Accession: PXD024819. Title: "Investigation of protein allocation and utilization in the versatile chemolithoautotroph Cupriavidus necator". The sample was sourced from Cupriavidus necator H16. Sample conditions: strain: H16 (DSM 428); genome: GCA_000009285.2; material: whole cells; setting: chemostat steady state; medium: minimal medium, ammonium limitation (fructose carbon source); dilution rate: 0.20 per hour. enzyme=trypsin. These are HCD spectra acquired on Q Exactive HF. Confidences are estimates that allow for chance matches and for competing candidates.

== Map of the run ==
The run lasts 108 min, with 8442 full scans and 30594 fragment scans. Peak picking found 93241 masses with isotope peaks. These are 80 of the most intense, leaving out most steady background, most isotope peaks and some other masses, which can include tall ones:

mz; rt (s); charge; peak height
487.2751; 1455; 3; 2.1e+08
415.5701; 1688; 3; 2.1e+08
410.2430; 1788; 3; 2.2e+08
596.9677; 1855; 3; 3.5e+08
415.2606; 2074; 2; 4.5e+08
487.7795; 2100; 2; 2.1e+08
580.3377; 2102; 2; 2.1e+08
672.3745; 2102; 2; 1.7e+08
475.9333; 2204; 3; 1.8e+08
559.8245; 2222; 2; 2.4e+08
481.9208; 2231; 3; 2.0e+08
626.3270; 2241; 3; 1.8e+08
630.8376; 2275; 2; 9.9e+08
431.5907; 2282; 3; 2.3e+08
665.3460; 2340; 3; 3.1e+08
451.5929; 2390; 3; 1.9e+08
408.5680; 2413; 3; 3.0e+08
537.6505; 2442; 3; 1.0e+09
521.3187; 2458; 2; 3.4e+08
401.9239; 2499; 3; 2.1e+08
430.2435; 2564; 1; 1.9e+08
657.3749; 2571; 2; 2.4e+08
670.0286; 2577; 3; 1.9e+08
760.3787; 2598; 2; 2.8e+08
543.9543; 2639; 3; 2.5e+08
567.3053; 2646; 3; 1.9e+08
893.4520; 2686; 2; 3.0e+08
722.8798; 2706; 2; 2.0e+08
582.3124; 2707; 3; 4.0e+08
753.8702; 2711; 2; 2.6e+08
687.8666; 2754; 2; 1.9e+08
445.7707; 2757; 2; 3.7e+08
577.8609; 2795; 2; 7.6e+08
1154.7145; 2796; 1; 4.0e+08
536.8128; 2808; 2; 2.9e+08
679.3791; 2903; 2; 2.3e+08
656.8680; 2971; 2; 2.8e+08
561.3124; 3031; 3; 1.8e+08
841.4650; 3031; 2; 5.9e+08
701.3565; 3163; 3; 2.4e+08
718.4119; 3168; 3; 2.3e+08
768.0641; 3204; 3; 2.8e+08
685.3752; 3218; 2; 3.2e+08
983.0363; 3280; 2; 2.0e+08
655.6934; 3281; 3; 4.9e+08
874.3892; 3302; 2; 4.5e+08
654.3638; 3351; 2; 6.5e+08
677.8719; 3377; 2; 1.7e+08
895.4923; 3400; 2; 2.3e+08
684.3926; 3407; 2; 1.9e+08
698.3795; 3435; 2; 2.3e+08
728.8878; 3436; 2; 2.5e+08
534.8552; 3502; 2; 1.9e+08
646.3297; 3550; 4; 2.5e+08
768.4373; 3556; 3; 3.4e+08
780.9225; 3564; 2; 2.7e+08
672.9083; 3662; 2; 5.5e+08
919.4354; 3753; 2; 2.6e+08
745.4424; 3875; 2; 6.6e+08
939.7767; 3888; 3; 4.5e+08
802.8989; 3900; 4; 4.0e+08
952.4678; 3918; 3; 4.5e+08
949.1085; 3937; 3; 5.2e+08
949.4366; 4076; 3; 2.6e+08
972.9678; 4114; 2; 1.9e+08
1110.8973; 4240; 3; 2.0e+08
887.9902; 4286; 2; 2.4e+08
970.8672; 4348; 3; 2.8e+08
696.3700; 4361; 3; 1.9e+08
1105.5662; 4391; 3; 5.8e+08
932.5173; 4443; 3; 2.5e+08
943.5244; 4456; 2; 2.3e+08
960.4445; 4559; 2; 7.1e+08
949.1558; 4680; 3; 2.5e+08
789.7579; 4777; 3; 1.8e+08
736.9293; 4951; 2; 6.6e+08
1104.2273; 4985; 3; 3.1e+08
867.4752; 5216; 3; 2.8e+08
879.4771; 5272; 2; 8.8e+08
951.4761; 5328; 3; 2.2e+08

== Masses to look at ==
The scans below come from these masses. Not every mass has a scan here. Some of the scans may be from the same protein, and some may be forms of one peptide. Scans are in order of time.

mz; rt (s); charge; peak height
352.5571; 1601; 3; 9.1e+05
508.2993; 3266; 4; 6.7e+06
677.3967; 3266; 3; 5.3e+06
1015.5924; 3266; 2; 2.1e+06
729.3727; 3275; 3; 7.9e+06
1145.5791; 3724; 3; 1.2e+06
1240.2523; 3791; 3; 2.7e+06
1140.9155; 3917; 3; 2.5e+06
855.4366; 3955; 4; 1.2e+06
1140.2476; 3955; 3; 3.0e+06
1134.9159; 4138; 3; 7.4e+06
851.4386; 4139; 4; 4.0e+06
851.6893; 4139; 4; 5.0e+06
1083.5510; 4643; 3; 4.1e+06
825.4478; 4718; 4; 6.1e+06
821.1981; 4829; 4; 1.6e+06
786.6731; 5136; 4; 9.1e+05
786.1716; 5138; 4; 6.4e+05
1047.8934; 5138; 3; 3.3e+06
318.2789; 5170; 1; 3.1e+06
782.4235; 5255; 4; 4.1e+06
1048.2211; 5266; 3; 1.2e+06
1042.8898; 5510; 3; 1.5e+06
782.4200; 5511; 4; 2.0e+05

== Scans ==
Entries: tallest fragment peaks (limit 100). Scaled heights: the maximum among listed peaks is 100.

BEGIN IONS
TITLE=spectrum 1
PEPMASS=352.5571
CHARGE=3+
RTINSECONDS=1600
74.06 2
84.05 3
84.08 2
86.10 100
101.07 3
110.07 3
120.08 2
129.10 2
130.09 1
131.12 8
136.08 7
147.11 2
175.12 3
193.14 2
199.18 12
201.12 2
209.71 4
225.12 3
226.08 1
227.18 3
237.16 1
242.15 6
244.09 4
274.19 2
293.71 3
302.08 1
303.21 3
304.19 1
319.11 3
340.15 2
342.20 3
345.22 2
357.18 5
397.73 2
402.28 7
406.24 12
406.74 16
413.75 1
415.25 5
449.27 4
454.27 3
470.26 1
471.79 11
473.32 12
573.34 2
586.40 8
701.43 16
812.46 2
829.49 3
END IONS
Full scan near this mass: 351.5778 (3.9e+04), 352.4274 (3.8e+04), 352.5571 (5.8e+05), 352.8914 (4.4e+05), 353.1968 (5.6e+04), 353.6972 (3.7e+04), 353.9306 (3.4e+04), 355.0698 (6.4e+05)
Matches:
1) ILQDLAVRK - 99%
From: Protein-L-isoaspartate O-methyltransferase (pcm, Q0K7R8)
Fragment assignments:
imm. L/I: 86.10
y6: 701.43
y7-NH3++: 406.74
a2: 199.18
y4: 473.32
y7-H2O++: 406.24
y8++: 471.79
y5: 586.40
y3: 402.28
int(LQ): 242.15
y7++: 415.25
int(LQD): 357.18
int(QD): 244.09
imm. Q-NH3: 84.05
b2: 227.18
y2: 303.21
y5++: 293.71
imm. Q: 101.07
y7: 829.49
y1++: 74.06
imm. K-NH3: 84.08
y1-H2O: 129.10
y7-NH3: 812.46
y1: 147.11
b4: 470.26
y4++: 237.16
y1-NH3: 130.09

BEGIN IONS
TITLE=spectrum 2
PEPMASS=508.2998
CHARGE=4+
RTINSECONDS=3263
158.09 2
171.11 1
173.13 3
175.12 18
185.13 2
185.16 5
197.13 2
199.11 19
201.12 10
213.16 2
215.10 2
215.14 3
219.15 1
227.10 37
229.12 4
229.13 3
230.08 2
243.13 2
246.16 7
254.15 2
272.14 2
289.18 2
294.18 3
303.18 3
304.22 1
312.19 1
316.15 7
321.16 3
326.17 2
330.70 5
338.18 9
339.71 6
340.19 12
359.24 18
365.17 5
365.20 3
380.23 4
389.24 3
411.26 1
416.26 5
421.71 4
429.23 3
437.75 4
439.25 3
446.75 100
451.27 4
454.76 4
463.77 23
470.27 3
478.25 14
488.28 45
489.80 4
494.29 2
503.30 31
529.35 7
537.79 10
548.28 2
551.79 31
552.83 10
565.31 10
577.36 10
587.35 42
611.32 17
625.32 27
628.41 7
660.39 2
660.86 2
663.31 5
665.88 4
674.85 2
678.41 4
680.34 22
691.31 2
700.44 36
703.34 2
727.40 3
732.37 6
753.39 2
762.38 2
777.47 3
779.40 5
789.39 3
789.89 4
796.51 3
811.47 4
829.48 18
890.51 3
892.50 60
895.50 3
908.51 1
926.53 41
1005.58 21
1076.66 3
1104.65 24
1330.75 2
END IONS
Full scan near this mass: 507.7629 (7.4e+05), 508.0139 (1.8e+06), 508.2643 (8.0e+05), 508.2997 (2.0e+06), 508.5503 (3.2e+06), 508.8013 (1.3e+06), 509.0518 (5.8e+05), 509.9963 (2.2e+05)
Matches:
1) ARHVLTVDIVPELVELAR - 99%
From: Protein-L-isoaspartate O-methyltransferase (pcm, Q0K7R8)
Fragment assignments:
b8++: 446.75
b8: 892.50
y4: 488.28
y5: 587.35
y8: 926.53
int(PE): 227.10
y6: 700.44
b9++: 503.30
b10: 1104.65
y8++: 463.77
b9: 1005.58
int(PE-CO): 199.11
y3: 359.24
y7: 829.48
y1: 175.12
int(PEL): 340.19
b5: 577.36
b10++: 552.83
int(TV): 201.12
y2: 246.16
int(TVD): 316.15
b6++: 339.71
int(VL-CO): 185.16
b6-H2O++: 330.70
int(DI): 229.12
b12++: 665.88
b7-H2O++: 380.23
b6: 678.41
y7-H2O: 811.47
int(HVLT): 451.27
b8-H2O++: 437.75
y8-H2O++: 454.76
int(LTVD): 429.23
int(LT): 215.14
int(TV-CO): 173.13
b7++: 389.24
y4-H2O: 470.27
y2-NH3: 229.13
a10: 1076.66
b7: 777.47
b3: 365.20
int(IVPE): 439.25
y5++: 294.18
int(VP): 197.13
int(VL): 213.16
y1-NH3: 158.09
b12: 1330.75
b5++: 289.18
b6-H2O: 660.39
int(VD): 215.10
int(LA): 185.13
int(VPE): 326.17
b9-H2O++: 494.29
int(EL): 243.13
y8-H2O: 908.51

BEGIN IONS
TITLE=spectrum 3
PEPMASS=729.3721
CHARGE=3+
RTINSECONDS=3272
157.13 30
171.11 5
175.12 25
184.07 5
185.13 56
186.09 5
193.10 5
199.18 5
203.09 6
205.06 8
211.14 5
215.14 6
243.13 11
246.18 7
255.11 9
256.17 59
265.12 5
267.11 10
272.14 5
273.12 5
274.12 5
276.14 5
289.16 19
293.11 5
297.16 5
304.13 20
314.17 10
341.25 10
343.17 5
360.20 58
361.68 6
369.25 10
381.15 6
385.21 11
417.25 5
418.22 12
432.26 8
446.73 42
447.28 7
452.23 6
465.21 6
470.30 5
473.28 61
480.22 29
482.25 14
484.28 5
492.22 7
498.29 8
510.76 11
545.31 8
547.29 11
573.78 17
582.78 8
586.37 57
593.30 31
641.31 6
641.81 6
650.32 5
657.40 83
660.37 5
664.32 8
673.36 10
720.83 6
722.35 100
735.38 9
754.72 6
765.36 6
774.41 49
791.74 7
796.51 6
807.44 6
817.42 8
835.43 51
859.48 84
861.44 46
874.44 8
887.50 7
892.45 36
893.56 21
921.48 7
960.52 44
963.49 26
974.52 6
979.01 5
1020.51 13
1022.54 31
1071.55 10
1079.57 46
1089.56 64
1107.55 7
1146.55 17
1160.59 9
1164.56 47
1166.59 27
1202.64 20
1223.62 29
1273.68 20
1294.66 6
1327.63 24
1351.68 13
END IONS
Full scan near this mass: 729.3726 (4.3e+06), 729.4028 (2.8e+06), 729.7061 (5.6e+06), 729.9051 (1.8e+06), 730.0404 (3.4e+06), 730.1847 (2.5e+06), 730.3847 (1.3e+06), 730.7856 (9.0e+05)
Matches:
1) HENVLEIGAGSGYMAALLANR - 99%
From: Protein-L-isoaspartate O-methyltransferase (pcm, Q0K7R8)
Fragment assignments:
b6: 722.35
y8: 859.48
y6: 657.40
y4: 473.28
int(AAL): 256.17
y3: 360.20
y5: 586.37
int(AL): 185.13
b7: 835.43
b12: 1164.56
y10: 1079.57
b8++: 446.73
b8: 892.45
b5: 593.30
y9: 1022.54
int(AL-CO): 157.13
y12: 1223.62
b4: 480.22
y11: 1166.59
b9: 963.49
y1: 175.12
b13: 1327.63
y2: 289.16
b12-H2O++: 573.78
b12-H2O: 1146.55
b9++: 482.25
b10: 1020.51
y14: 1351.68
b7++: 418.22
b10++: 510.76
int(LE): 243.13
b2: 267.11
int(AALL): 369.25
b8-H2O: 874.44
b7-H2O: 817.42
b13++: 664.32
b12++: 582.78
b11: 1107.55
int(LE-CO): 215.14
a4: 452.23
y13: 1294.66
b6++: 361.68
a7: 807.44
b3: 381.15
int(MA): 203.09
b14-H2O++: 720.83
b15++: 765.36
int(IG): 171.11
int(MAA): 274.12
y2-NH3: 272.14
y3-NH3: 343.17
b5++: 297.16
int(GAGS): 273.12
int(AN): 186.09
Another precursor seems to contribute: M(+15.99)GVPVHVNIEEIRKPETDAQLIADSITQQLER, 5+, precursor 729.98. Ions: b2 205.06, b3 304.13, y3 417.25, y5 673.36, y6 774.41, y7 887.50, y8 974.52, y9 1089.56, y10 1160.59, y11 1273.68

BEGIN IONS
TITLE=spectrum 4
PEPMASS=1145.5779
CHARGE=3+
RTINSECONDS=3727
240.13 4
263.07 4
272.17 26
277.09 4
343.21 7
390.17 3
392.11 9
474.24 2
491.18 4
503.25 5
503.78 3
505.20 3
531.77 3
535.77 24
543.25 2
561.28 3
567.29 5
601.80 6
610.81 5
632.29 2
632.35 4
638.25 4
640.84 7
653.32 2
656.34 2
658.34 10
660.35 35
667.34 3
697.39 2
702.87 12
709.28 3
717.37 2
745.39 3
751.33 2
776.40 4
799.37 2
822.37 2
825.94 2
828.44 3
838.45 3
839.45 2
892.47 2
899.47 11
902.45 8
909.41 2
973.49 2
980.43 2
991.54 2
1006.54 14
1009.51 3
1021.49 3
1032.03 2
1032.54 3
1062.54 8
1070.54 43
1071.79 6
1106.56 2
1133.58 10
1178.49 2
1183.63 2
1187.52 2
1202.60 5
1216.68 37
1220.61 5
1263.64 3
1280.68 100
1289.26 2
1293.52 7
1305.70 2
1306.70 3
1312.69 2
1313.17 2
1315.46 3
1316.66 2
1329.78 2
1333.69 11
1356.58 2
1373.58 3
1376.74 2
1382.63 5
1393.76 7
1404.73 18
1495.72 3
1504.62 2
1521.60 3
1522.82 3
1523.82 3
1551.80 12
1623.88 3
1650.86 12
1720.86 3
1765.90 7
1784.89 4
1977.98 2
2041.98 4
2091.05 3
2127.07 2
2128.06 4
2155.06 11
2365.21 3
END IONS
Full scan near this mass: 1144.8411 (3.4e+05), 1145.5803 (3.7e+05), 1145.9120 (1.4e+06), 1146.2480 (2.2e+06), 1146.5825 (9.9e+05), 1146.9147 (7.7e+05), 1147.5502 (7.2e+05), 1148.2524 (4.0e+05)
Matches:
1) REQFVPAAYASLAFVDM(+15.99)EIPLPAGQNM(+15.99)LAPR - 99%
From: Protein-L-isoaspartate O-methyltransferase (pcm, Q0K7R8)
Fragment assignments:
y12: 1280.68
y10: 1070.54
y12-CH4SO: 1216.68
b5: 660.35
y2: 272.17
y10++: 535.77
b13: 1404.73
y10-CH4SO: 1006.54
b13++: 702.87
b15: 1650.86
b14: 1551.80
b12: 1333.69
b8: 899.47
b19: 2155.06
b12-H2O++: 658.34
b10: 1133.58
int(DM(+15.99)E): 392.11
y8: 902.45
b9: 1062.54
y12++: 640.84
y13: 1393.76
y3: 343.21
b16: 1765.90
b11-H2O++: 601.80
b11: 1220.61
b10++: 567.29
b11++: 610.81
b11-H2O: 1202.60
a5: 632.35
int(VDM(+15.99)E): 491.18
b18: 2041.98
int(DM(+15.99)): 263.07
b14++: 776.40
int(M(+15.99)E): 277.09
int(PAA): 240.13
b9++: 531.77
b4: 561.28
int(DM(+15.99)EI): 505.20
b7: 828.44
y14 isotope: 1523.82
b12++: 667.34
y16-CH4SO: 1720.86
y8-CH4SO: 838.45
y10-CH4SO++: 503.78
y14: 1522.82
a12 isotope: 1306.70
b19-CH4SO: 2091.05
int(M(+15.99)EI): 390.17
b18++: 1021.49
y12-NH3: 1263.64
y11: 1183.63
y6: 717.37
y9: 973.49
y13++: 697.39
a12: 1305.70
y13-NH3: 1376.74
b15++: 825.94
b18-CH4SO: 1977.98
b12-NH3: 1316.66
int(PAAYA): 474.24

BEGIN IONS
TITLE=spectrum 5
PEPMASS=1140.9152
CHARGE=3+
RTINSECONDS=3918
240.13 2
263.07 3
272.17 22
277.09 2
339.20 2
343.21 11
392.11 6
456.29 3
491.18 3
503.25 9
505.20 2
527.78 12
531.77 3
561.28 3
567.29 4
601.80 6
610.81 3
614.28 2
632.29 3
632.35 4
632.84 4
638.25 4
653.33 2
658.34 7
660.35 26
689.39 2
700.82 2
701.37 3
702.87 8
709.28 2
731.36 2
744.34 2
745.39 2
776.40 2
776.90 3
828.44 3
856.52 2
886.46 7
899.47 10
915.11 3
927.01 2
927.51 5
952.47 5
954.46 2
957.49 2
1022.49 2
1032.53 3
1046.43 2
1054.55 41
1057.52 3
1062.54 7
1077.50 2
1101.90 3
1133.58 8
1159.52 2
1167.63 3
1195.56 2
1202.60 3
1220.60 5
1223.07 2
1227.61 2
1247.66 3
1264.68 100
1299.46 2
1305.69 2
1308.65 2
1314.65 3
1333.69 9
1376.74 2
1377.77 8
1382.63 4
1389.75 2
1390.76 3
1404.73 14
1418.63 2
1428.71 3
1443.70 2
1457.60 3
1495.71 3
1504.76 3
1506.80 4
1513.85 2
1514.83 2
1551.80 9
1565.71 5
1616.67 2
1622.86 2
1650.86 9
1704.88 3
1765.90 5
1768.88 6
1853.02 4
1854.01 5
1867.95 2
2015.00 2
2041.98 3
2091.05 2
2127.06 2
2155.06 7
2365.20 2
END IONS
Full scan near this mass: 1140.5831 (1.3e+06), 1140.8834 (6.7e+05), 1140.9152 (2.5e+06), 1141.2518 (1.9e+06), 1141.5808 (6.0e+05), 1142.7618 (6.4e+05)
Matches:
1) REQFVPAAYASLAFVDM(+15.99)EIPLPAGQNMLAPR as its M+2 isotope - 99%
From: Protein-L-isoaspartate O-methyltransferase (pcm, Q0K7R8)
Fragment assignments:
y12: 1264.68
y10: 1054.55
b5: 660.35
y2: 272.17
b13: 1404.73
y10++: 527.78
y3: 343.21
b8: 899.47
b14: 1551.80
b12: 1333.69
b15: 1650.86
b13++: 702.87
b10: 1133.58
y13: 1377.77
y8: 886.46
b12-H2O++: 658.34
b19: 2155.06
b9: 1062.54
int(DM(+15.99)E): 392.11
b11-H2O++: 601.80
y16: 1768.88
b16: 1765.90
b11: 1220.60
y14: 1506.80
b10++: 567.29
y12++: 632.84
a5: 632.35
b9++: 531.77
b11-H2O: 1202.60
b11++: 610.81
y6: 701.37
b18: 2041.98
y16-CH4SO: 1704.88
y12-NH3: 1247.66
b7: 828.44
y11: 1167.63
int(VDM(+15.99)E): 491.18
b14++ isotope: 776.90
y4: 456.29
b4: 561.28
int(DM(+15.99)): 263.07
int(DM(+15.99)EI): 505.20
b19-CH4SO: 2091.05
b21: 2365.20
int(PAA): 240.13
y9: 957.49
y14-NH3++: 745.39
a19: 2127.06
a15: 1622.86
int(M(+15.99)E): 277.09
y13++: 689.39
a12: 1305.69
a13: 1376.74
int(VPAA): 339.20
y17: 1867.95
b14++: 776.40
y18: 2015.00

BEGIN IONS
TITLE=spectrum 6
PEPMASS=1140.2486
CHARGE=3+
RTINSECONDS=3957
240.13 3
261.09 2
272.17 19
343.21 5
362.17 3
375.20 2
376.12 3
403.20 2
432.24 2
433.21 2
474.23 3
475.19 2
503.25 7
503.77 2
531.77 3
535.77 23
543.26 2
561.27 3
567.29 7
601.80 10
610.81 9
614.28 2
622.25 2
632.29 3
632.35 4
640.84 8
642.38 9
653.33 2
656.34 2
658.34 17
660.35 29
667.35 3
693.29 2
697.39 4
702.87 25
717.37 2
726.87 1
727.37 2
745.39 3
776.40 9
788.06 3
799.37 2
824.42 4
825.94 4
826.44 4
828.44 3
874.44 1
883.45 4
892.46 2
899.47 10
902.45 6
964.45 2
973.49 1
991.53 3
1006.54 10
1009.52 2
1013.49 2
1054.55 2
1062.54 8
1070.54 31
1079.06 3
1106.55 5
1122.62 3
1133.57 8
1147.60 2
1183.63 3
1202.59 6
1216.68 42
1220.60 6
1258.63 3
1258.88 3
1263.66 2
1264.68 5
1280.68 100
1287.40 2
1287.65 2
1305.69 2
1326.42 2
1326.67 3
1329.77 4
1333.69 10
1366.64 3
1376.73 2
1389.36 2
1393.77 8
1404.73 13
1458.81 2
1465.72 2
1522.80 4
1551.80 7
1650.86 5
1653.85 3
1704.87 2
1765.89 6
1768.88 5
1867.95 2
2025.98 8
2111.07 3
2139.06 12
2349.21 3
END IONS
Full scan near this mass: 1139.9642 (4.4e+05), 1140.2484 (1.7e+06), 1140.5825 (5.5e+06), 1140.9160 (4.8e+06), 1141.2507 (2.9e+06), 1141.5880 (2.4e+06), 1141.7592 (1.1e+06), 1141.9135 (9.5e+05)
Against scan 4, this peptide measures about 15.99 Da lighter. Recurring here: that scan's y10, y10++, y11, y12, y12++, y13, y13++ and y14. Moved by the same mass, divided by the ion's charge: scan 4's b18 to 2025.98, b18++ to 1013.49, b19 to 2139.06.
Matches:
1) REQFVPAAYASLAFVDMEIPLPAGQNM(+15.99)LAPR - 99%
From: Protein-L-isoaspartate O-methyltransferase (pcm, Q0K7R8)
Fragment assignments:
y12: 1280.68
y12-CH4SO: 1216.68
y10: 1070.54
b5: 660.35
b13++: 702.87
y10++: 535.77
y2: 272.17
b12-H2O++: 658.34
b13: 1404.73
b19: 2139.06
y10-CH4SO: 1006.54
b11-H2O++: 601.80
b8: 899.47
b12: 1333.69
b11++: 610.81
b14++: 776.40
y13: 1393.77
b10: 1133.57
y12++: 640.84
b9: 1062.54
b18: 2025.98
b14: 1551.80
b10++: 567.29
b11: 1220.60
b11-H2O: 1202.59
b16: 1765.89
y8: 902.45
y16: 1768.88
y3: 343.21
b15: 1650.86
b15++ isotope: 826.44
y14: 1522.80
b16++: 883.45
b15++: 825.94
y13-CH4SO: 1329.77
a5: 632.35
y13++: 697.39
b9++: 531.77
b12++: 667.35
a19: 2111.07
int(DME): 376.12
b7: 828.44
b21: 2349.21
y15: 1653.85
b4: 561.27
y11: 1183.63
int(PAA): 240.13
int(FVD): 362.17
int(PAAYA): 474.23
y10-CH4SO++: 503.77
int(ME): 261.09
y16-CH4SO: 1704.87
int(AFVD): 433.21
b18++: 1013.49
y12-NH3: 1263.66
int(VDME): 475.19
b24++: 1287.65
y6: 717.37
y13-NH3: 1376.73
int(PAAY): 403.20
int(QFV): 375.20
y17: 1867.95
y14-CH4SO: 1458.81
b16-H2O++: 874.44
y9: 973.49

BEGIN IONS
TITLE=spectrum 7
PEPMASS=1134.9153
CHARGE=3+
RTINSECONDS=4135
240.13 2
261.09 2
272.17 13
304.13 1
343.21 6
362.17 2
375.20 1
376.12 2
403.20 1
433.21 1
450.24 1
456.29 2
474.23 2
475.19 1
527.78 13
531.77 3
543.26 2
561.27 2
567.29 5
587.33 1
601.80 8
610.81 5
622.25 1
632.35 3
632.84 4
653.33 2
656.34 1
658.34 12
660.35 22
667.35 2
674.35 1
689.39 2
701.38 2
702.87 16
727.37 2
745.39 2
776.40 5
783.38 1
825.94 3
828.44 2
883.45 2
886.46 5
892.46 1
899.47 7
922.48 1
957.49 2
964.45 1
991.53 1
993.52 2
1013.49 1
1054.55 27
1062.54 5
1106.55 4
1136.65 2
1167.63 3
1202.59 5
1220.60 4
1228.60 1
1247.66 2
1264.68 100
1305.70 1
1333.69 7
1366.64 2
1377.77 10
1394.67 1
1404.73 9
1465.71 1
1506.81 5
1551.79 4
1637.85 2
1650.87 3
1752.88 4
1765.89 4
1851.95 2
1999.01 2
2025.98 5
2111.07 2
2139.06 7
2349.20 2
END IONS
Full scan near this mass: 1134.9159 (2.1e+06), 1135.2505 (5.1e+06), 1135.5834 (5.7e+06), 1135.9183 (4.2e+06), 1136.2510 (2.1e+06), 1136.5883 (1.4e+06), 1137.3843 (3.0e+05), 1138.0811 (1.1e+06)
Compared with scan 6, the neutral mass is about 16.00 Da lighter. Recurring here: scan 6's b16, b16++, b18, b18++, b19, b21, y2 and y3. Moved by the same mass, divided by the ion's charge: that scan's y6 to 701.38, y8 to 886.46, y9 to 957.49, y10 to 1054.55, y10++ to 527.78.
Matches:
1) REQFVPAAYASLAFVDMEIPLPAGQNMLAPR - 99%
From: Protein-L-isoaspartate O-methyltransferase (pcm, Q0K7R8)
Fragment assignments:
y12: 1264.68
y10: 1054.55
b5: 660.35
b13++: 702.87
y2: 272.17
y10++: 527.78
b12-H2O++: 658.34
y13: 1377.77
b13: 1404.73
b11-H2O++: 601.80
b8: 899.47
b19: 2139.06
b12: 1333.69
y3: 343.21
b9: 1062.54
y8: 886.46
b11++: 610.81
b14++: 776.40
b18: 2025.98
b11-H2O: 1202.59
y14: 1506.81
b10++: 567.29
y16: 1752.88
b14: 1551.79
b11: 1220.60
b16: 1765.89
y12++: 632.84
b15++: 825.94
b15: 1650.87
b9++: 531.77
a5: 632.35
y11: 1167.63
int(PAA): 240.13
y15: 1637.85
int(DME): 376.12
b12++: 667.35
y13++: 689.39
b4: 561.27
b7: 828.44
b16++: 883.45
a19: 2111.07
y6: 701.38
y12-NH3: 1247.66
b21: 2349.20
int(FVD): 362.17
y9: 957.49
int(ME): 261.09
y4: 456.29
y17: 1851.95
y18: 1999.01
int(PAAYA): 474.23
int(PAAY): 403.20
int(AFVD): 433.21
b8++: 450.24
int(QFV): 375.20
b18++: 1013.49
a12: 1305.70
y5: 587.33
int(VDME): 475.19
b27-NH3++: 1465.71

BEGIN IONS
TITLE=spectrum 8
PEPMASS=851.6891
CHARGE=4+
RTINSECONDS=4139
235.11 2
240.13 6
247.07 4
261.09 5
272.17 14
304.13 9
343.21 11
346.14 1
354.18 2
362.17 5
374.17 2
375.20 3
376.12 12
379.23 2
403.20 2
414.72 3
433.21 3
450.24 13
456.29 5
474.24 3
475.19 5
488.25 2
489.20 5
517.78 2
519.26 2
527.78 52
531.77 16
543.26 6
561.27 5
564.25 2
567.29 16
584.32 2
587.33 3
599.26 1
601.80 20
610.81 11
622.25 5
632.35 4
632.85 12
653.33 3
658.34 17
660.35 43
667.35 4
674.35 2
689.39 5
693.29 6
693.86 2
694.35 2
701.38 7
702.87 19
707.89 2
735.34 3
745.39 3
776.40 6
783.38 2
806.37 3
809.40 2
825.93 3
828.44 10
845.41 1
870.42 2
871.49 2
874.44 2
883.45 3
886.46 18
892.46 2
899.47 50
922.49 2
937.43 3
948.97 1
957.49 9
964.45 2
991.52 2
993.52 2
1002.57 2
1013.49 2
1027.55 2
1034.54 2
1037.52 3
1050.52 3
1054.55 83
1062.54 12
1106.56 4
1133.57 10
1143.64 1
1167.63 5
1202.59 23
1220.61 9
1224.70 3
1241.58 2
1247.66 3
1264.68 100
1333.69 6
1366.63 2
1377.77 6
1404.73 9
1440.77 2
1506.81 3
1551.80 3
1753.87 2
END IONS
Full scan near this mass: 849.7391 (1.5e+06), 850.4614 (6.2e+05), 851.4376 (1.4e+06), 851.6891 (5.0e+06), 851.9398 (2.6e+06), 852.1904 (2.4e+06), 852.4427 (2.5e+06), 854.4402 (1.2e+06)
Matches:
1) REQFVPAAYASLAFVDMEIPLPAGQNMLAPR as its M+1 isotope - 99%
From: Protein-L-isoaspartate O-methyltransferase (pcm, Q0K7R8)
Fragment assignments:
y12: 1264.68
y10: 1054.55
y10++: 527.78
b8: 899.47
b5: 660.35
b11-H2O: 1202.59
b11-H2O++: 601.80
b13++: 702.87
y8: 886.46
b12-H2O++: 658.34
b10++: 567.29
b9++: 531.77
y2: 272.17
b8++: 450.24
b9: 1062.54
y12++: 632.85
int(DME): 376.12
b11++: 610.81
y3: 343.21
b7: 828.44
b10: 1133.57
y9: 957.49
b11: 1220.61
b13: 1404.73
y6: 701.38
b14++: 776.40
y13: 1377.77
b12: 1333.69
int(PAA): 240.13
y11: 1167.63
b4: 561.27
int(ME): 261.09
int(FVD): 362.17
int(VDME): 475.19
y4: 456.29
y13++: 689.39
int(DMEI): 489.20
a5: 632.35
b12++: 667.35
int(DM): 247.07
b14: 1551.80
b15++: 825.93
y5: 587.33
b16++: 883.45
int(PAAYA): 474.24
int(AFVD): 433.21
y12-NH3: 1247.66
int(QFV): 375.20
b7++: 414.72
y14-NH3++: 745.39
y14: 1506.81
y10-NH3: 1037.52
y11++: 584.32
int(MEI): 374.17
int(AY): 235.11
int(PAAY): 403.20
a9: 1034.54
b18++: 1013.49
int(PLPA): 379.23
int(PAGQ): 354.18
b13-H2O++: 693.86
b16-H2O++: 874.44
b13-NH3++: 694.35
y10-NH3++: 519.26
int(VDM): 346.14
b17++: 948.97
int(PAGQNM): 599.26

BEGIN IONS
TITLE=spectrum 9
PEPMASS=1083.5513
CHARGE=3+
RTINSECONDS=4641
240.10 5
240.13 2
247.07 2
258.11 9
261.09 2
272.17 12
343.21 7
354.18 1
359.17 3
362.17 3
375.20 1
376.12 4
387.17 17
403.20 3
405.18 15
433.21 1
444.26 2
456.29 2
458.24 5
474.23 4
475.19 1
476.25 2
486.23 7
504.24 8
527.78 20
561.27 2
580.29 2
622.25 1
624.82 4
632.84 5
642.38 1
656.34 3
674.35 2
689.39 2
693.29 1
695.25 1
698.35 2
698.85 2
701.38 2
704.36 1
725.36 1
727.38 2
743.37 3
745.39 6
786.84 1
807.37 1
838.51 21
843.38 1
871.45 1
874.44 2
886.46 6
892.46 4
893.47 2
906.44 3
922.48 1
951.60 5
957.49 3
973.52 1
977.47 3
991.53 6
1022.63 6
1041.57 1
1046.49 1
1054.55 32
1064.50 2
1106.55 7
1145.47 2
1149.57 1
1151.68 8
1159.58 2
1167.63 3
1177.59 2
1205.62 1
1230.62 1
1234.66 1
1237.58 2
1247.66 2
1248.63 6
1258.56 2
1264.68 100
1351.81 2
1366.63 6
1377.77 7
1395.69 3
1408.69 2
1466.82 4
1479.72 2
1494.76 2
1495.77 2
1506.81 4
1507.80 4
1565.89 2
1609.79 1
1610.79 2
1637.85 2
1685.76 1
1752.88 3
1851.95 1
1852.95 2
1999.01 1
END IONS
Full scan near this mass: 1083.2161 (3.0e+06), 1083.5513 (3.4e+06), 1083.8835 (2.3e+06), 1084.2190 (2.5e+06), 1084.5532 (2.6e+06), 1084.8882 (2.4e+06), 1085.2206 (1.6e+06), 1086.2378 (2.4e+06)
Matches:
1) EQFVPAAYASLAFVDMEIPLPAGQNMLAPR as its M+2 isotope - 99%
From: Protein-L-isoaspartate O-methyltransferase (pcm, Q0K7R8)
Fragment assignments:
y12: 1264.68
y10: 1054.55
y10++: 527.78
b3-H2O: 387.17
b3: 405.18
y2: 272.17
b2: 258.11
b4: 504.24
y3: 343.21
b4-H2O: 486.23
y13: 1377.77
y8: 886.46
b12: 1248.63
b2-H2O: 240.10
y12++: 632.84
y14 isotope: 1507.80
int(DME): 376.12
int(PAAYA): 474.23
y14: 1506.81
b8: 906.44
int(PAAY): 403.20
y16: 1752.88
b7: 743.37
y9: 957.49
b9: 977.47
b13: 1395.69
y11: 1167.63
int(FVD): 362.17
int(ME): 261.09
y6: 701.38
y4: 456.29
int(DM): 247.07
b11: 1177.59
a4: 476.25
b11-H2O: 1159.58
y12-NH3: 1247.66
b10: 1064.50
y13++: 689.39
b14 isotope: 1495.77
b14: 1494.76
y15: 1637.85
int(PAAYAS): 561.27
int(PAA): 240.13
y17 isotope: 1852.95
b15 isotope: 1610.79
b12-H2O: 1230.62
b7-H2O: 725.36
b15: 1609.79
y17: 1851.95
int(QFV): 375.20
int(AFVD): 433.21
b10-H2O: 1046.49
int(VDME): 475.19
y18: 1999.01
int(PAGQ): 354.18

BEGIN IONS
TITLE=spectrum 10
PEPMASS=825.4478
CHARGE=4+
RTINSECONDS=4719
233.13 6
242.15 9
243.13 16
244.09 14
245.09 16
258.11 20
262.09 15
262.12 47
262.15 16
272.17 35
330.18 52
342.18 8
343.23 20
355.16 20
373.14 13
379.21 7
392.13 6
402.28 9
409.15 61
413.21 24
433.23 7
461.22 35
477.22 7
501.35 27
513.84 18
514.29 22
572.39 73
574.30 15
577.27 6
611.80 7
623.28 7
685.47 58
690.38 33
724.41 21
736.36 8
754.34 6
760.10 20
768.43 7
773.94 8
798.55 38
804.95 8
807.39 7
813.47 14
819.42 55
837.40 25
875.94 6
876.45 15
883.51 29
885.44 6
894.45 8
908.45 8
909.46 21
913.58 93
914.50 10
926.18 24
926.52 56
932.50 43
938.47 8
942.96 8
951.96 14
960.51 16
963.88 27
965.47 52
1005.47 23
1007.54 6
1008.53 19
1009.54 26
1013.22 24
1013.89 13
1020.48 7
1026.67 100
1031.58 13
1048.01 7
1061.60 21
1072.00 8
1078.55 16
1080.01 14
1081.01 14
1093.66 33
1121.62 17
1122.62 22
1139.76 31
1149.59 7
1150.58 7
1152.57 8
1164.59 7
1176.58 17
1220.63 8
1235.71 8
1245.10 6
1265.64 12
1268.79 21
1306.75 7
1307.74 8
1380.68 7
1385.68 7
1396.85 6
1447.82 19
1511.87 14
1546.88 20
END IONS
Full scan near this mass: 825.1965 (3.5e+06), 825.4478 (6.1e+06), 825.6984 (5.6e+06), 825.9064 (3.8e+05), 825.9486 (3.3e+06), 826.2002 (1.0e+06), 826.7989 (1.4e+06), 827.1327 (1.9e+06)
Matches:
1) FNM(+15.99)IEQQIRPWDVLDQEILDLLAVVKR as its M+1 isotope - 99%
From: Protein-L-isoaspartate O-methyltransferase (pcm, Q0K7R8)
Fragment assignments:
y9: 1026.67
y8: 913.58
y5: 572.39
b3: 409.15
y6: 685.47
y23+++ isotope: 926.52
b2: 262.12
y7: 798.55
y10: 1139.76
y4: 501.35
y24+++: 963.88
b13++: 837.40
y23+++: 926.18
y11: 1268.79
y18++: 1061.60
int(EQ): 258.11
y19+++: 760.10
y9++: 513.84
b9: 1176.58
b2-NH3: 245.09
int(IE): 243.13
int(NM(+15.99)): 262.09
b17++: 1080.01
y13: 1511.87
int(DQ): 244.09
int(DQE): 373.14
y3: 402.28
int(QI): 242.15
b15-NH3++: 942.96
b8: 1020.48
b14-NH3++: 885.44
y12: 1396.85
b3-NH3: 392.13

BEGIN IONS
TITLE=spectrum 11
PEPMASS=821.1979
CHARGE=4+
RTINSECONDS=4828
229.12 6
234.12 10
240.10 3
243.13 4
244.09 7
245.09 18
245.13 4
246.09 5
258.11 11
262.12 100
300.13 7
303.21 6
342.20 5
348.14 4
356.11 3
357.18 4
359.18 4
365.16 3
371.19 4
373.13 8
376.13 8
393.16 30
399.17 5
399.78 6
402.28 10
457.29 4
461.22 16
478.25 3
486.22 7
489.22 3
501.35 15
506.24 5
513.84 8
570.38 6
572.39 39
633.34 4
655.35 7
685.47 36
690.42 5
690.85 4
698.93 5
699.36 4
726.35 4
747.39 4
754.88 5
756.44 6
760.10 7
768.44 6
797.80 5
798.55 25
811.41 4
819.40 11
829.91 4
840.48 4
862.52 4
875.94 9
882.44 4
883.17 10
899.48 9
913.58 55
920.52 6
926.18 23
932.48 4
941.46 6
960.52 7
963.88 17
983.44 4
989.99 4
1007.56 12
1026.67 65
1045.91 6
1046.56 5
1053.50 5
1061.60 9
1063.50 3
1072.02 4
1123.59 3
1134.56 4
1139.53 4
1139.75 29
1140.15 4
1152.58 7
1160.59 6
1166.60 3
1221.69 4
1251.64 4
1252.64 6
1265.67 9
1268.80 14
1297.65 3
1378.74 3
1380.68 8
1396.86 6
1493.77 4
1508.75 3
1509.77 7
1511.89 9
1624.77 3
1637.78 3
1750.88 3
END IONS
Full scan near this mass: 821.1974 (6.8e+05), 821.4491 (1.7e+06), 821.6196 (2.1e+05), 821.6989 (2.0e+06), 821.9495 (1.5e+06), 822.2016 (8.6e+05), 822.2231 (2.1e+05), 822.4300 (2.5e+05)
Matches:
1) FNMIEQQIRPWDVLDQEILDLLAVVKR - 99%
From: Protein-L-isoaspartate O-methyltransferase (pcm, Q0K7R8)
Fragment assignments:
b2: 262.12
y9: 1026.67
y8: 913.58
y5: 572.39
y6: 685.47
b3: 393.16
y10: 1139.75
y7: 798.55
y23+++: 926.18
b2-NH3: 245.09
y24+++: 963.88
y4: 501.35
y11: 1268.80
y25+++: 1007.56
int(EQ): 258.11
a2: 234.12
y22+++: 883.17
y3: 402.28
y18++: 1061.60
b3-NH3: 376.13
int(DQE): 373.13
y9++: 513.84
int(LDQE): 486.22
y19+++: 760.10
int(DQ): 244.09
y7++: 399.78
y13++: 756.44
int(LD): 229.12
b9: 1160.59
y10++: 570.38
y2: 303.21
y12: 1396.86
y12++: 698.93
int(PWD): 399.17
int(NM): 246.09
y12-NH3++: 690.42
y20+++: 797.80
b4: 506.24
int(ILD): 342.20
int(MI): 245.13
y21+++: 840.48
int(PWDVLD): 726.35
int(IE): 243.13
int(NMI): 359.18
y8++: 457.29
b17++: 1072.02
y15++: 862.52
int(IEQ): 371.19
int(LDQ): 357.18
a4: 478.25
a3: 365.16
int(EQ-H2O): 240.10
b4-NH3: 489.22
b17-NH3++: 1063.50

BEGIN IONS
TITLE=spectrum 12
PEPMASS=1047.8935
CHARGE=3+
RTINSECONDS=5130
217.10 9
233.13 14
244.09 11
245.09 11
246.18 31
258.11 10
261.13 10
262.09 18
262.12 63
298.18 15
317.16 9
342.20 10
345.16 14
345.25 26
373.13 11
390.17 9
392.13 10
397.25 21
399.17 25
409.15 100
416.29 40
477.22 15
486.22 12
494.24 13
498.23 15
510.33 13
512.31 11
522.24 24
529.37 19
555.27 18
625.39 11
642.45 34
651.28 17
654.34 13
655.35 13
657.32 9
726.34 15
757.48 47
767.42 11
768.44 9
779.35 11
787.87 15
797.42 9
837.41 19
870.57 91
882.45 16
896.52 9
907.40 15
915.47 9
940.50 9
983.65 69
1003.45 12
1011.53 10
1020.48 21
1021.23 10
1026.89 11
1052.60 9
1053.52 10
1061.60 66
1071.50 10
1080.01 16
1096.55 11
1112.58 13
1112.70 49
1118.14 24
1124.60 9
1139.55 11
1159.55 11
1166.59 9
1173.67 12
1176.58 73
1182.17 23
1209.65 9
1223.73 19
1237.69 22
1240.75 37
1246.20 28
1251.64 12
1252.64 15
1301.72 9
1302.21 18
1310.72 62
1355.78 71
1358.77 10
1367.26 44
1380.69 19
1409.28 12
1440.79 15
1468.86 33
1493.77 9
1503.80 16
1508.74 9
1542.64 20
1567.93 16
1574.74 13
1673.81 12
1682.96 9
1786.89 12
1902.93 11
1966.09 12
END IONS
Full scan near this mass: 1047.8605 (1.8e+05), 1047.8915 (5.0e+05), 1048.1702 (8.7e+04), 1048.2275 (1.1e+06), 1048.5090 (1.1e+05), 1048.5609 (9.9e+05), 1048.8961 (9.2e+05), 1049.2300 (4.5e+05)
Matches:
1) FNM(+15.99)IEQQIRPWDVLDQEILDLLAVVK - 99%
From: Protein-L-isoaspartate O-methyltransferase (pcm, Q0K7R8)
Fragment assignments:
b3: 409.15
y8: 870.57
b9: 1176.58
y12: 1355.78
y9: 983.65
y18++: 1061.60
b2: 262.12
y22++: 1310.72
y10: 1112.70
y7: 757.48
y23++: 1367.26
y4: 416.29
y11: 1240.75
y6: 642.45
y13: 1468.86
y2: 246.18
y21++: 1246.20
y3: 345.25
int(PWD): 399.17
b4: 522.24
y19++: 1118.14
y20++: 1182.17
y21-NH3++: 1237.69
b8: 1020.48
y11-NH3: 1223.73
y5: 529.37
b13++: 837.41
int(NM(+15.99)): 262.09
y22-NH3++: 1302.21
int(RPWD): 555.27
b5: 651.28
b17++: 1080.01
y14: 1567.93
y24++: 1440.79
b12++: 787.87
int(PWDV): 498.23
int(PWDVLD): 726.34
b7: 907.40
b3-CH4SO: 345.16
int(M(+15.99)I-CO): 233.13
b9-CH4SO: 1112.58
b12: 1574.74
a4: 494.24
y20-NH3++: 1173.67
int(LDQE): 486.22
b8-NH3: 1003.45
y17: 1966.09
b13: 1673.81
b14: 1786.89
b9-NH3: 1159.55
int(DQ): 244.09
b2-NH3: 245.09
int(DQE): 373.13
b17-NH3++: 1071.50
int(EQ): 258.11
int(ILD): 342.20
b3-NH3: 392.13
int(M(+15.99)I): 261.13
int(M(+15.99)IE): 390.17
y18-H2O++: 1052.60
y22-H2O++: 1301.72
y15: 1682.96

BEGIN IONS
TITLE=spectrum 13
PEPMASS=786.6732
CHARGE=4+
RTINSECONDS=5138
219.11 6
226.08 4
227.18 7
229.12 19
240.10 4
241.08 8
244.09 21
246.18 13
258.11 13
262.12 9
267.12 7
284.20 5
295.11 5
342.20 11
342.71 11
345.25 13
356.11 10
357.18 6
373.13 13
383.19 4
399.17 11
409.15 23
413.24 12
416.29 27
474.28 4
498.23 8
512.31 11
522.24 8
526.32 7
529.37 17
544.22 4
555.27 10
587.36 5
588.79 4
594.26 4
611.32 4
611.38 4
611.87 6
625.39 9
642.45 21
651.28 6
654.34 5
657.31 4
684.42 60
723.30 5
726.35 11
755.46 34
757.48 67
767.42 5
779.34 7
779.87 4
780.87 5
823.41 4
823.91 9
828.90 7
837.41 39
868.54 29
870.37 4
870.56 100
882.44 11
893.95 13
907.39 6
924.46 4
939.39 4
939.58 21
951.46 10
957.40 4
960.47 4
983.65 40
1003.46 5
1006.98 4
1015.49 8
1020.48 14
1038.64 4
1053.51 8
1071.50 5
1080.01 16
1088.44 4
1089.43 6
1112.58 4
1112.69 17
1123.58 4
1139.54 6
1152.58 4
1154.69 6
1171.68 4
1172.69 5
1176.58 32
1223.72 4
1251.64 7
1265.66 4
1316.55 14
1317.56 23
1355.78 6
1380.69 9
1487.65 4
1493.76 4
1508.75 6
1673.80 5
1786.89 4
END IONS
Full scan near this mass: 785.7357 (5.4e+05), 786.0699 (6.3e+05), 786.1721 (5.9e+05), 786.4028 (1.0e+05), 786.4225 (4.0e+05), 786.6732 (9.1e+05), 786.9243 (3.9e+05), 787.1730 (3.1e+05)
Matches:
1) FNM(+15.99)IEQQIRPWDVLDQEILDLLAVVK as its M+2 isotope - 99%
From: Protein-L-isoaspartate O-methyltransferase (pcm, Q0K7R8)
Fragment assignments:
y8: 870.56
y7: 757.48
y9: 983.65
b13++: 837.41
b9: 1176.58
y4: 416.29
b3: 409.15
y6: 642.45
int(DQ): 244.09
int(LD): 229.12
y5: 529.37
y10: 1112.69
b17++: 1080.01
b8: 1020.48
int(EQ): 258.11
y3: 345.25
int(DQE): 373.13
y2: 246.18
b14++: 893.95
int(DLLA): 413.24
int(PWDVLD): 726.35
int(PWD): 399.17
int(ILD): 342.20
int(RPWD): 555.27
b15++: 951.46
b2: 262.12
b16++: 1015.49
b4: 522.24
int(PWDV): 498.23
int(IL): 227.18
b6: 779.34
b13-NH3++: 828.90
int(LDQ): 357.18
b5: 651.28
y12: 1355.78
y11-H2O++: 611.87
b7: 907.39
int(LAV): 284.20
b13: 1673.80
b17-NH3++: 1071.50
b8-NH3: 1003.46
int(EQ-H2O): 240.10
int(PWDVL): 611.32
b9-CH4SO: 1112.58
b16-NH3++: 1006.98
b9++: 588.79
b14: 1786.89
y11-NH3: 1223.72

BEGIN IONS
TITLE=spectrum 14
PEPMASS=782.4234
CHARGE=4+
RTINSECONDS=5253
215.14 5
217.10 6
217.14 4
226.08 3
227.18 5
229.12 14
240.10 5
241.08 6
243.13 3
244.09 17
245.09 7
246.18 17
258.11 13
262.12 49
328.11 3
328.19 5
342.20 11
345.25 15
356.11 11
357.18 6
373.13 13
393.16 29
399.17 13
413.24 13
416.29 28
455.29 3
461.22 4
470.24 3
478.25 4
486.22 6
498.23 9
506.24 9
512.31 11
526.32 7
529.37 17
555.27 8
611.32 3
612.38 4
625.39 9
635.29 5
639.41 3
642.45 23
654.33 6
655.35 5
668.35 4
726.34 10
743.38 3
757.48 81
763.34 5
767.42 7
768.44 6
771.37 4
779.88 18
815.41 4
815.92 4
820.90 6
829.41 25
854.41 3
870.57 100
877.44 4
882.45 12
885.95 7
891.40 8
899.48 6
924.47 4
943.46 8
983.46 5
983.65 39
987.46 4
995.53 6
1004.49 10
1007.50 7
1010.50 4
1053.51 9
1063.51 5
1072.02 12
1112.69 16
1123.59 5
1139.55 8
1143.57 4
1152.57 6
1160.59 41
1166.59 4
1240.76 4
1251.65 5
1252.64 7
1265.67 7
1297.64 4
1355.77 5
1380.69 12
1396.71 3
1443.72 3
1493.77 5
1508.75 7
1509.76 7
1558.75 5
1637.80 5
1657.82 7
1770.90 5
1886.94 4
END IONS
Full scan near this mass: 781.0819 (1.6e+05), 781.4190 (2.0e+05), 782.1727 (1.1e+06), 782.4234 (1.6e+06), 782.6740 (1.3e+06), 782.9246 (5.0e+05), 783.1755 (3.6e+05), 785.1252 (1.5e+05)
Matches:
1) FNMIEQQIRPWDVLDQEILDLLAVVK as its M+1 isotope - 99%
From: Protein-L-isoaspartate O-methyltransferase (pcm, Q0K7R8)
Fragment assignments:
y8: 870.57
y7: 757.48
b2: 262.12
b9: 1160.59
y9: 983.65
b3: 393.16
y4: 416.29
b13++: 829.41
y6: 642.45
b12++: 779.88
y2: 246.18
int(DQ): 244.09
y5: 529.37
y10: 1112.69
y3: 345.25
int(LD): 229.12
int(EQ): 258.11
int(PWD): 399.17
int(DQE): 373.13
int(DLLA): 413.24
b17++: 1072.02
int(ILD): 342.20
int(PWDVLD): 726.34
b8: 1004.49
b4: 506.24
int(PWDV): 498.23
b7: 891.40
int(RPWD): 555.27
b15++: 943.46
b14++: 885.95
b13: 1657.82
b2-NH3: 245.09
b16++: 1007.50
int(LDQ): 357.18
b13-NH3++: 820.90
int(LDQE): 486.22
b6: 763.34
b5: 635.29
int(EQ-H2O): 240.10
b17-NH3++: 1063.51
b14: 1770.90
int(IL): 227.18
y12: 1355.77
b12: 1558.75
int(IE-CO): 215.14
int(DVL): 328.19
b14-NH3++: 877.44
a4: 478.25
b9-NH3: 1143.57
y11: 1240.76
b12-NH3++: 771.37
b8-NH3: 987.46
int(IE): 243.13
int(ILDL): 455.29
b11: 1443.72
int(PWDVL): 611.32

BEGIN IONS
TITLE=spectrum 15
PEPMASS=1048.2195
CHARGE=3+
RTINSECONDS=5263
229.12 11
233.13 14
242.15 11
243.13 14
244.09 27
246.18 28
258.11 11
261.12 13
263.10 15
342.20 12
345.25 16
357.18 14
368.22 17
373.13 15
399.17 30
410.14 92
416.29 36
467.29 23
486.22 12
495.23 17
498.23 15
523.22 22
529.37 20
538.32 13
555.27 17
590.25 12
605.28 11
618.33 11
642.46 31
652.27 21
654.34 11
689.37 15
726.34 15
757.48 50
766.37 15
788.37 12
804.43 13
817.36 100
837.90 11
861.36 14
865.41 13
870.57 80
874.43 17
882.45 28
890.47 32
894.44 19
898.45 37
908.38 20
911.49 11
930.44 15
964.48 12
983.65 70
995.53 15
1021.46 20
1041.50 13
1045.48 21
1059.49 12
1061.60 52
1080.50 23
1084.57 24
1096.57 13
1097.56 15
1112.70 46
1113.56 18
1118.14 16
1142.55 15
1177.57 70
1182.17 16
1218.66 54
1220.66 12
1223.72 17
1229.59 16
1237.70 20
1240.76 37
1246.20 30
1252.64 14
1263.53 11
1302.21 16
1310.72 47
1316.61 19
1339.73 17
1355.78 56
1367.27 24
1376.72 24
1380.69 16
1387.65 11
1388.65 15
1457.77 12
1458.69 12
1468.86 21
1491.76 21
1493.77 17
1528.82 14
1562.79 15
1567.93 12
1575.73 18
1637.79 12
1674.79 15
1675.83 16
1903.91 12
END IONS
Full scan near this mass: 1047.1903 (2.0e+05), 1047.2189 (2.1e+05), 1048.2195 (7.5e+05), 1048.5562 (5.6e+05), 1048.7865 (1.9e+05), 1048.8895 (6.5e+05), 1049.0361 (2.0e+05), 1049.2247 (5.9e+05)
Relative to scan 12, the neutral mass is about 0.98 Da heavier. Shared peaks include scan 12's y13, y14, y18++, y19++, y20++, y21++, y22++ and y23++. Shifted by that mass: scan 12's b2 to 263.10, b3 to 410.14, b4 to 523.22, b5 to 652.27, b7 to 908.38.
Matches:
1) FN(+0.98)M(+15.99)IEQQIRPWDVLDQEILDLLAVVK - 98%
From: Protein-L-isoaspartate O-methyltransferase (pcm, Q0K7R8)
Fragment assignments:
b3: 410.14
y8: 870.57
y9: 983.65
b9: 1177.57
y12: 1355.78
y18++: 1061.60
y7: 757.48
y22++: 1310.72
y10: 1112.70
y11: 1240.76
y4: 416.29
y6: 642.46
int(PWD): 399.17
y21++: 1246.20
y2: 246.18
int(DQ): 244.09
y23++: 1367.27
b17++: 1080.50
b4: 523.22
y13: 1468.86
b5: 652.27
y5: 529.37
b8: 1021.46
b7: 908.38
y21-NH3++: 1237.70
b14++: 894.44
b12: 1575.73
b9-CH4SO: 1113.56
y11-NH3: 1223.72
a4: 495.23
int(RPWD): 555.27
y22-NH3++: 1302.21
y19++: 1118.14
y20++: 1182.17
y3: 345.25
int(PWDVLD): 726.34
int(PWDV): 498.23
int(DQE): 373.13
b13: 1674.79
b2: 263.10
int(IE): 243.13
int(LDQ): 357.18
int(M(+15.99)I-CO): 233.13
int(M(+15.99)I): 261.12
int(LDQE): 486.22
y14: 1567.93
b12++: 788.37
int(ILD): 342.20
int(QI): 242.15
b13++: 837.90
int(EQ): 258.11
int(LD): 229.12

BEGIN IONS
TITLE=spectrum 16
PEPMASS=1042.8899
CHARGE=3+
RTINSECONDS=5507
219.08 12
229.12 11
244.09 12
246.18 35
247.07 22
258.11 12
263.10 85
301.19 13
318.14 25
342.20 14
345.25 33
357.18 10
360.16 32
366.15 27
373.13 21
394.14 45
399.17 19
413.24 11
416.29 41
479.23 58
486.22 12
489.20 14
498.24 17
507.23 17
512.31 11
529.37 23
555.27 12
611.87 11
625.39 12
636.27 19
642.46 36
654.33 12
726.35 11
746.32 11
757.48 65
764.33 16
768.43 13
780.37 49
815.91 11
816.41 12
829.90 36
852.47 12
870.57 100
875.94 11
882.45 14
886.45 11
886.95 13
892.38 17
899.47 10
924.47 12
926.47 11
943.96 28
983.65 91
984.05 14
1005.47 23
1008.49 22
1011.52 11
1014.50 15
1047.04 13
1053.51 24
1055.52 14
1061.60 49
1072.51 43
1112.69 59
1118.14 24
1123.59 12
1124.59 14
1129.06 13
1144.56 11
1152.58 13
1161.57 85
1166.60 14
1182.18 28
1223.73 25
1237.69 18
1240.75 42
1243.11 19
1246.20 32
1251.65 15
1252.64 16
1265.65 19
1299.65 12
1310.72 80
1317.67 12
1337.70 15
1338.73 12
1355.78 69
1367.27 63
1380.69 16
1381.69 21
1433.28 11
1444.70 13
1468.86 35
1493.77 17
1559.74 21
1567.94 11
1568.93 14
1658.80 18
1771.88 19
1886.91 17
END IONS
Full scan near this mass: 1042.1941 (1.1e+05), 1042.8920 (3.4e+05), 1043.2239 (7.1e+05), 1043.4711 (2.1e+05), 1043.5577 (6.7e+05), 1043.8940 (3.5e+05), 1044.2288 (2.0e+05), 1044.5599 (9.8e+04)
Relative to scan 15, the neutral mass is about 15.99 Da lighter. The peaks in common include that scan's y13, y14, y18++, y19++, y20++, y21++, y22++ and y23++. Moved by the same mass: scan 15's b3 to 394.14, b4 to 507.23, b5 to 636.27, b7 to 892.38, b8 to 1005.47.
Matches:
1) FN(+0.98)MIEQQIRPWDVLDQEILDLLAVVK - 98%
From: Protein-L-isoaspartate O-methyltransferase (pcm, Q0K7R8)
Fragment assignments:
y8: 870.57
y9: 983.65
b9: 1161.57
b2: 263.10
y22++: 1310.72
y12: 1355.78
y7: 757.48
y23++: 1367.27
y10: 1112.69
a4: 479.23
y18++: 1061.60
b12++: 780.37
b3: 394.14
b17++: 1072.51
y11: 1240.75
y4: 416.29
b13++: 829.90
y6: 642.46
y13: 1468.86
y2: 246.18
y3: 345.25
int(N(+0.98)MI): 360.16
y21++: 1246.20
y20++: 1182.18
b15++: 943.96
a3: 366.15
y11-NH3: 1223.73
y19++: 1118.14
y5: 529.37
b8: 1005.47
int(N(+0.98)M): 247.07
b12: 1559.74
int(DQE): 373.13
b14: 1771.88
b20++: 1243.11
b5: 636.27
y21-NH3++: 1237.69
b13: 1658.80
b7: 892.38
int(PWDV): 498.24
b15: 1886.91
b4: 507.23
b6: 764.33
int(ILD): 342.20
int(N(+0.98)MIE): 489.20
b14++ isotope: 886.95
b11: 1444.70
b18++: 1129.06
int(DQ): 244.09
b21++: 1299.65
int(RPWD): 555.27
int(N(+0.98)M-CO): 219.08
int(LDQE): 486.22
int(EQ): 258.11
int(DLLA): 413.24
int(LD): 229.12
int(PWDVLD): 726.35
b14++: 886.45
y14: 1567.94
b6-H2O: 746.32
y11-H2O++: 611.87
int(LDQ): 357.18

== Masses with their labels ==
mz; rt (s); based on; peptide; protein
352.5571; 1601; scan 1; ILQDLAVRK; pcm
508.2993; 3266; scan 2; ARHVLTVDIVPELVELAR; pcm
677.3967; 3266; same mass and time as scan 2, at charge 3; ARHVLTVDIVPELVELAR; pcm
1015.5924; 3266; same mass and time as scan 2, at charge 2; ARHVLTVDIVPELVELAR; pcm
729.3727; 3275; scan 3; HENVLEIGAGSGYMAALLANR; pcm
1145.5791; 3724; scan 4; REQFVPAAYASLAFVDM(+15.99)EIPLPAGQNM(+15.99)LAPR; pcm
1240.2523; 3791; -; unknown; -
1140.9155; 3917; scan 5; REQFVPAAYASLAFVDM(+15.99)EIPLPAGQNMLAPR as its M+2 isotope; pcm
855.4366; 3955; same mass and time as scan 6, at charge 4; REQFVPAAYASLAFVDMEIPLPAGQNM(+15.99)LAPR; pcm
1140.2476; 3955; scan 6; REQFVPAAYASLAFVDMEIPLPAGQNM(+15.99)LAPR; pcm
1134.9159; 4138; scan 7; REQFVPAAYASLAFVDMEIPLPAGQNMLAPR; pcm
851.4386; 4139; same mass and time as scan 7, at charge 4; REQFVPAAYASLAFVDMEIPLPAGQNMLAPR; pcm
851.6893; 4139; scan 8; REQFVPAAYASLAFVDMEIPLPAGQNMLAPR as its M+1 isotope; pcm
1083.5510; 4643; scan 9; EQFVPAAYASLAFVDMEIPLPAGQNMLAPR as its M+2 isotope; pcm
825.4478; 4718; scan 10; FNM(+15.99)IEQQIRPWDVLDQEILDLLAVVKR as its M+1 isotope; pcm
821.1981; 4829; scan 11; FNMIEQQIRPWDVLDQEILDLLAVVKR; pcm
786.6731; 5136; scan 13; FNM(+15.99)IEQQIRPWDVLDQEILDLLAVVK as its M+2 isotope; pcm
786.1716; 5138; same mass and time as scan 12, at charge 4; FNM(+15.99)IEQQIRPWDVLDQEILDLLAVVK; pcm
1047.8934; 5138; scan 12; FNM(+15.99)IEQQIRPWDVLDQEILDLLAVVK; pcm
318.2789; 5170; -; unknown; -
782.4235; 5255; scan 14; FNMIEQQIRPWDVLDQEILDLLAVVK as its M+1 isotope; pcm
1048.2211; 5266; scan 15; FN(+0.98)M(+15.99)IEQQIRPWDVLDQEILDLLAVVK; pcm
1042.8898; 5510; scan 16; FN(+0.98)MIEQQIRPWDVLDQEILDLLAVVK; pcm
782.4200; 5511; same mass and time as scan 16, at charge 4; FN(+0.98)MIEQQIRPWDVLDQEILDLLAVVK; pcm

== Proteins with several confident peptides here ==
- Scans 1, 2, 3, 4, 5, 6, 7, 8, 9, 10, 11, 12, 13, 14, 15 and 16: 7 peptides of Protein-L-isoaspartate O-methyltransferase (pcm, Q0K7R8). These scans cover residues 8-64 and 69-116 of its 217 residues.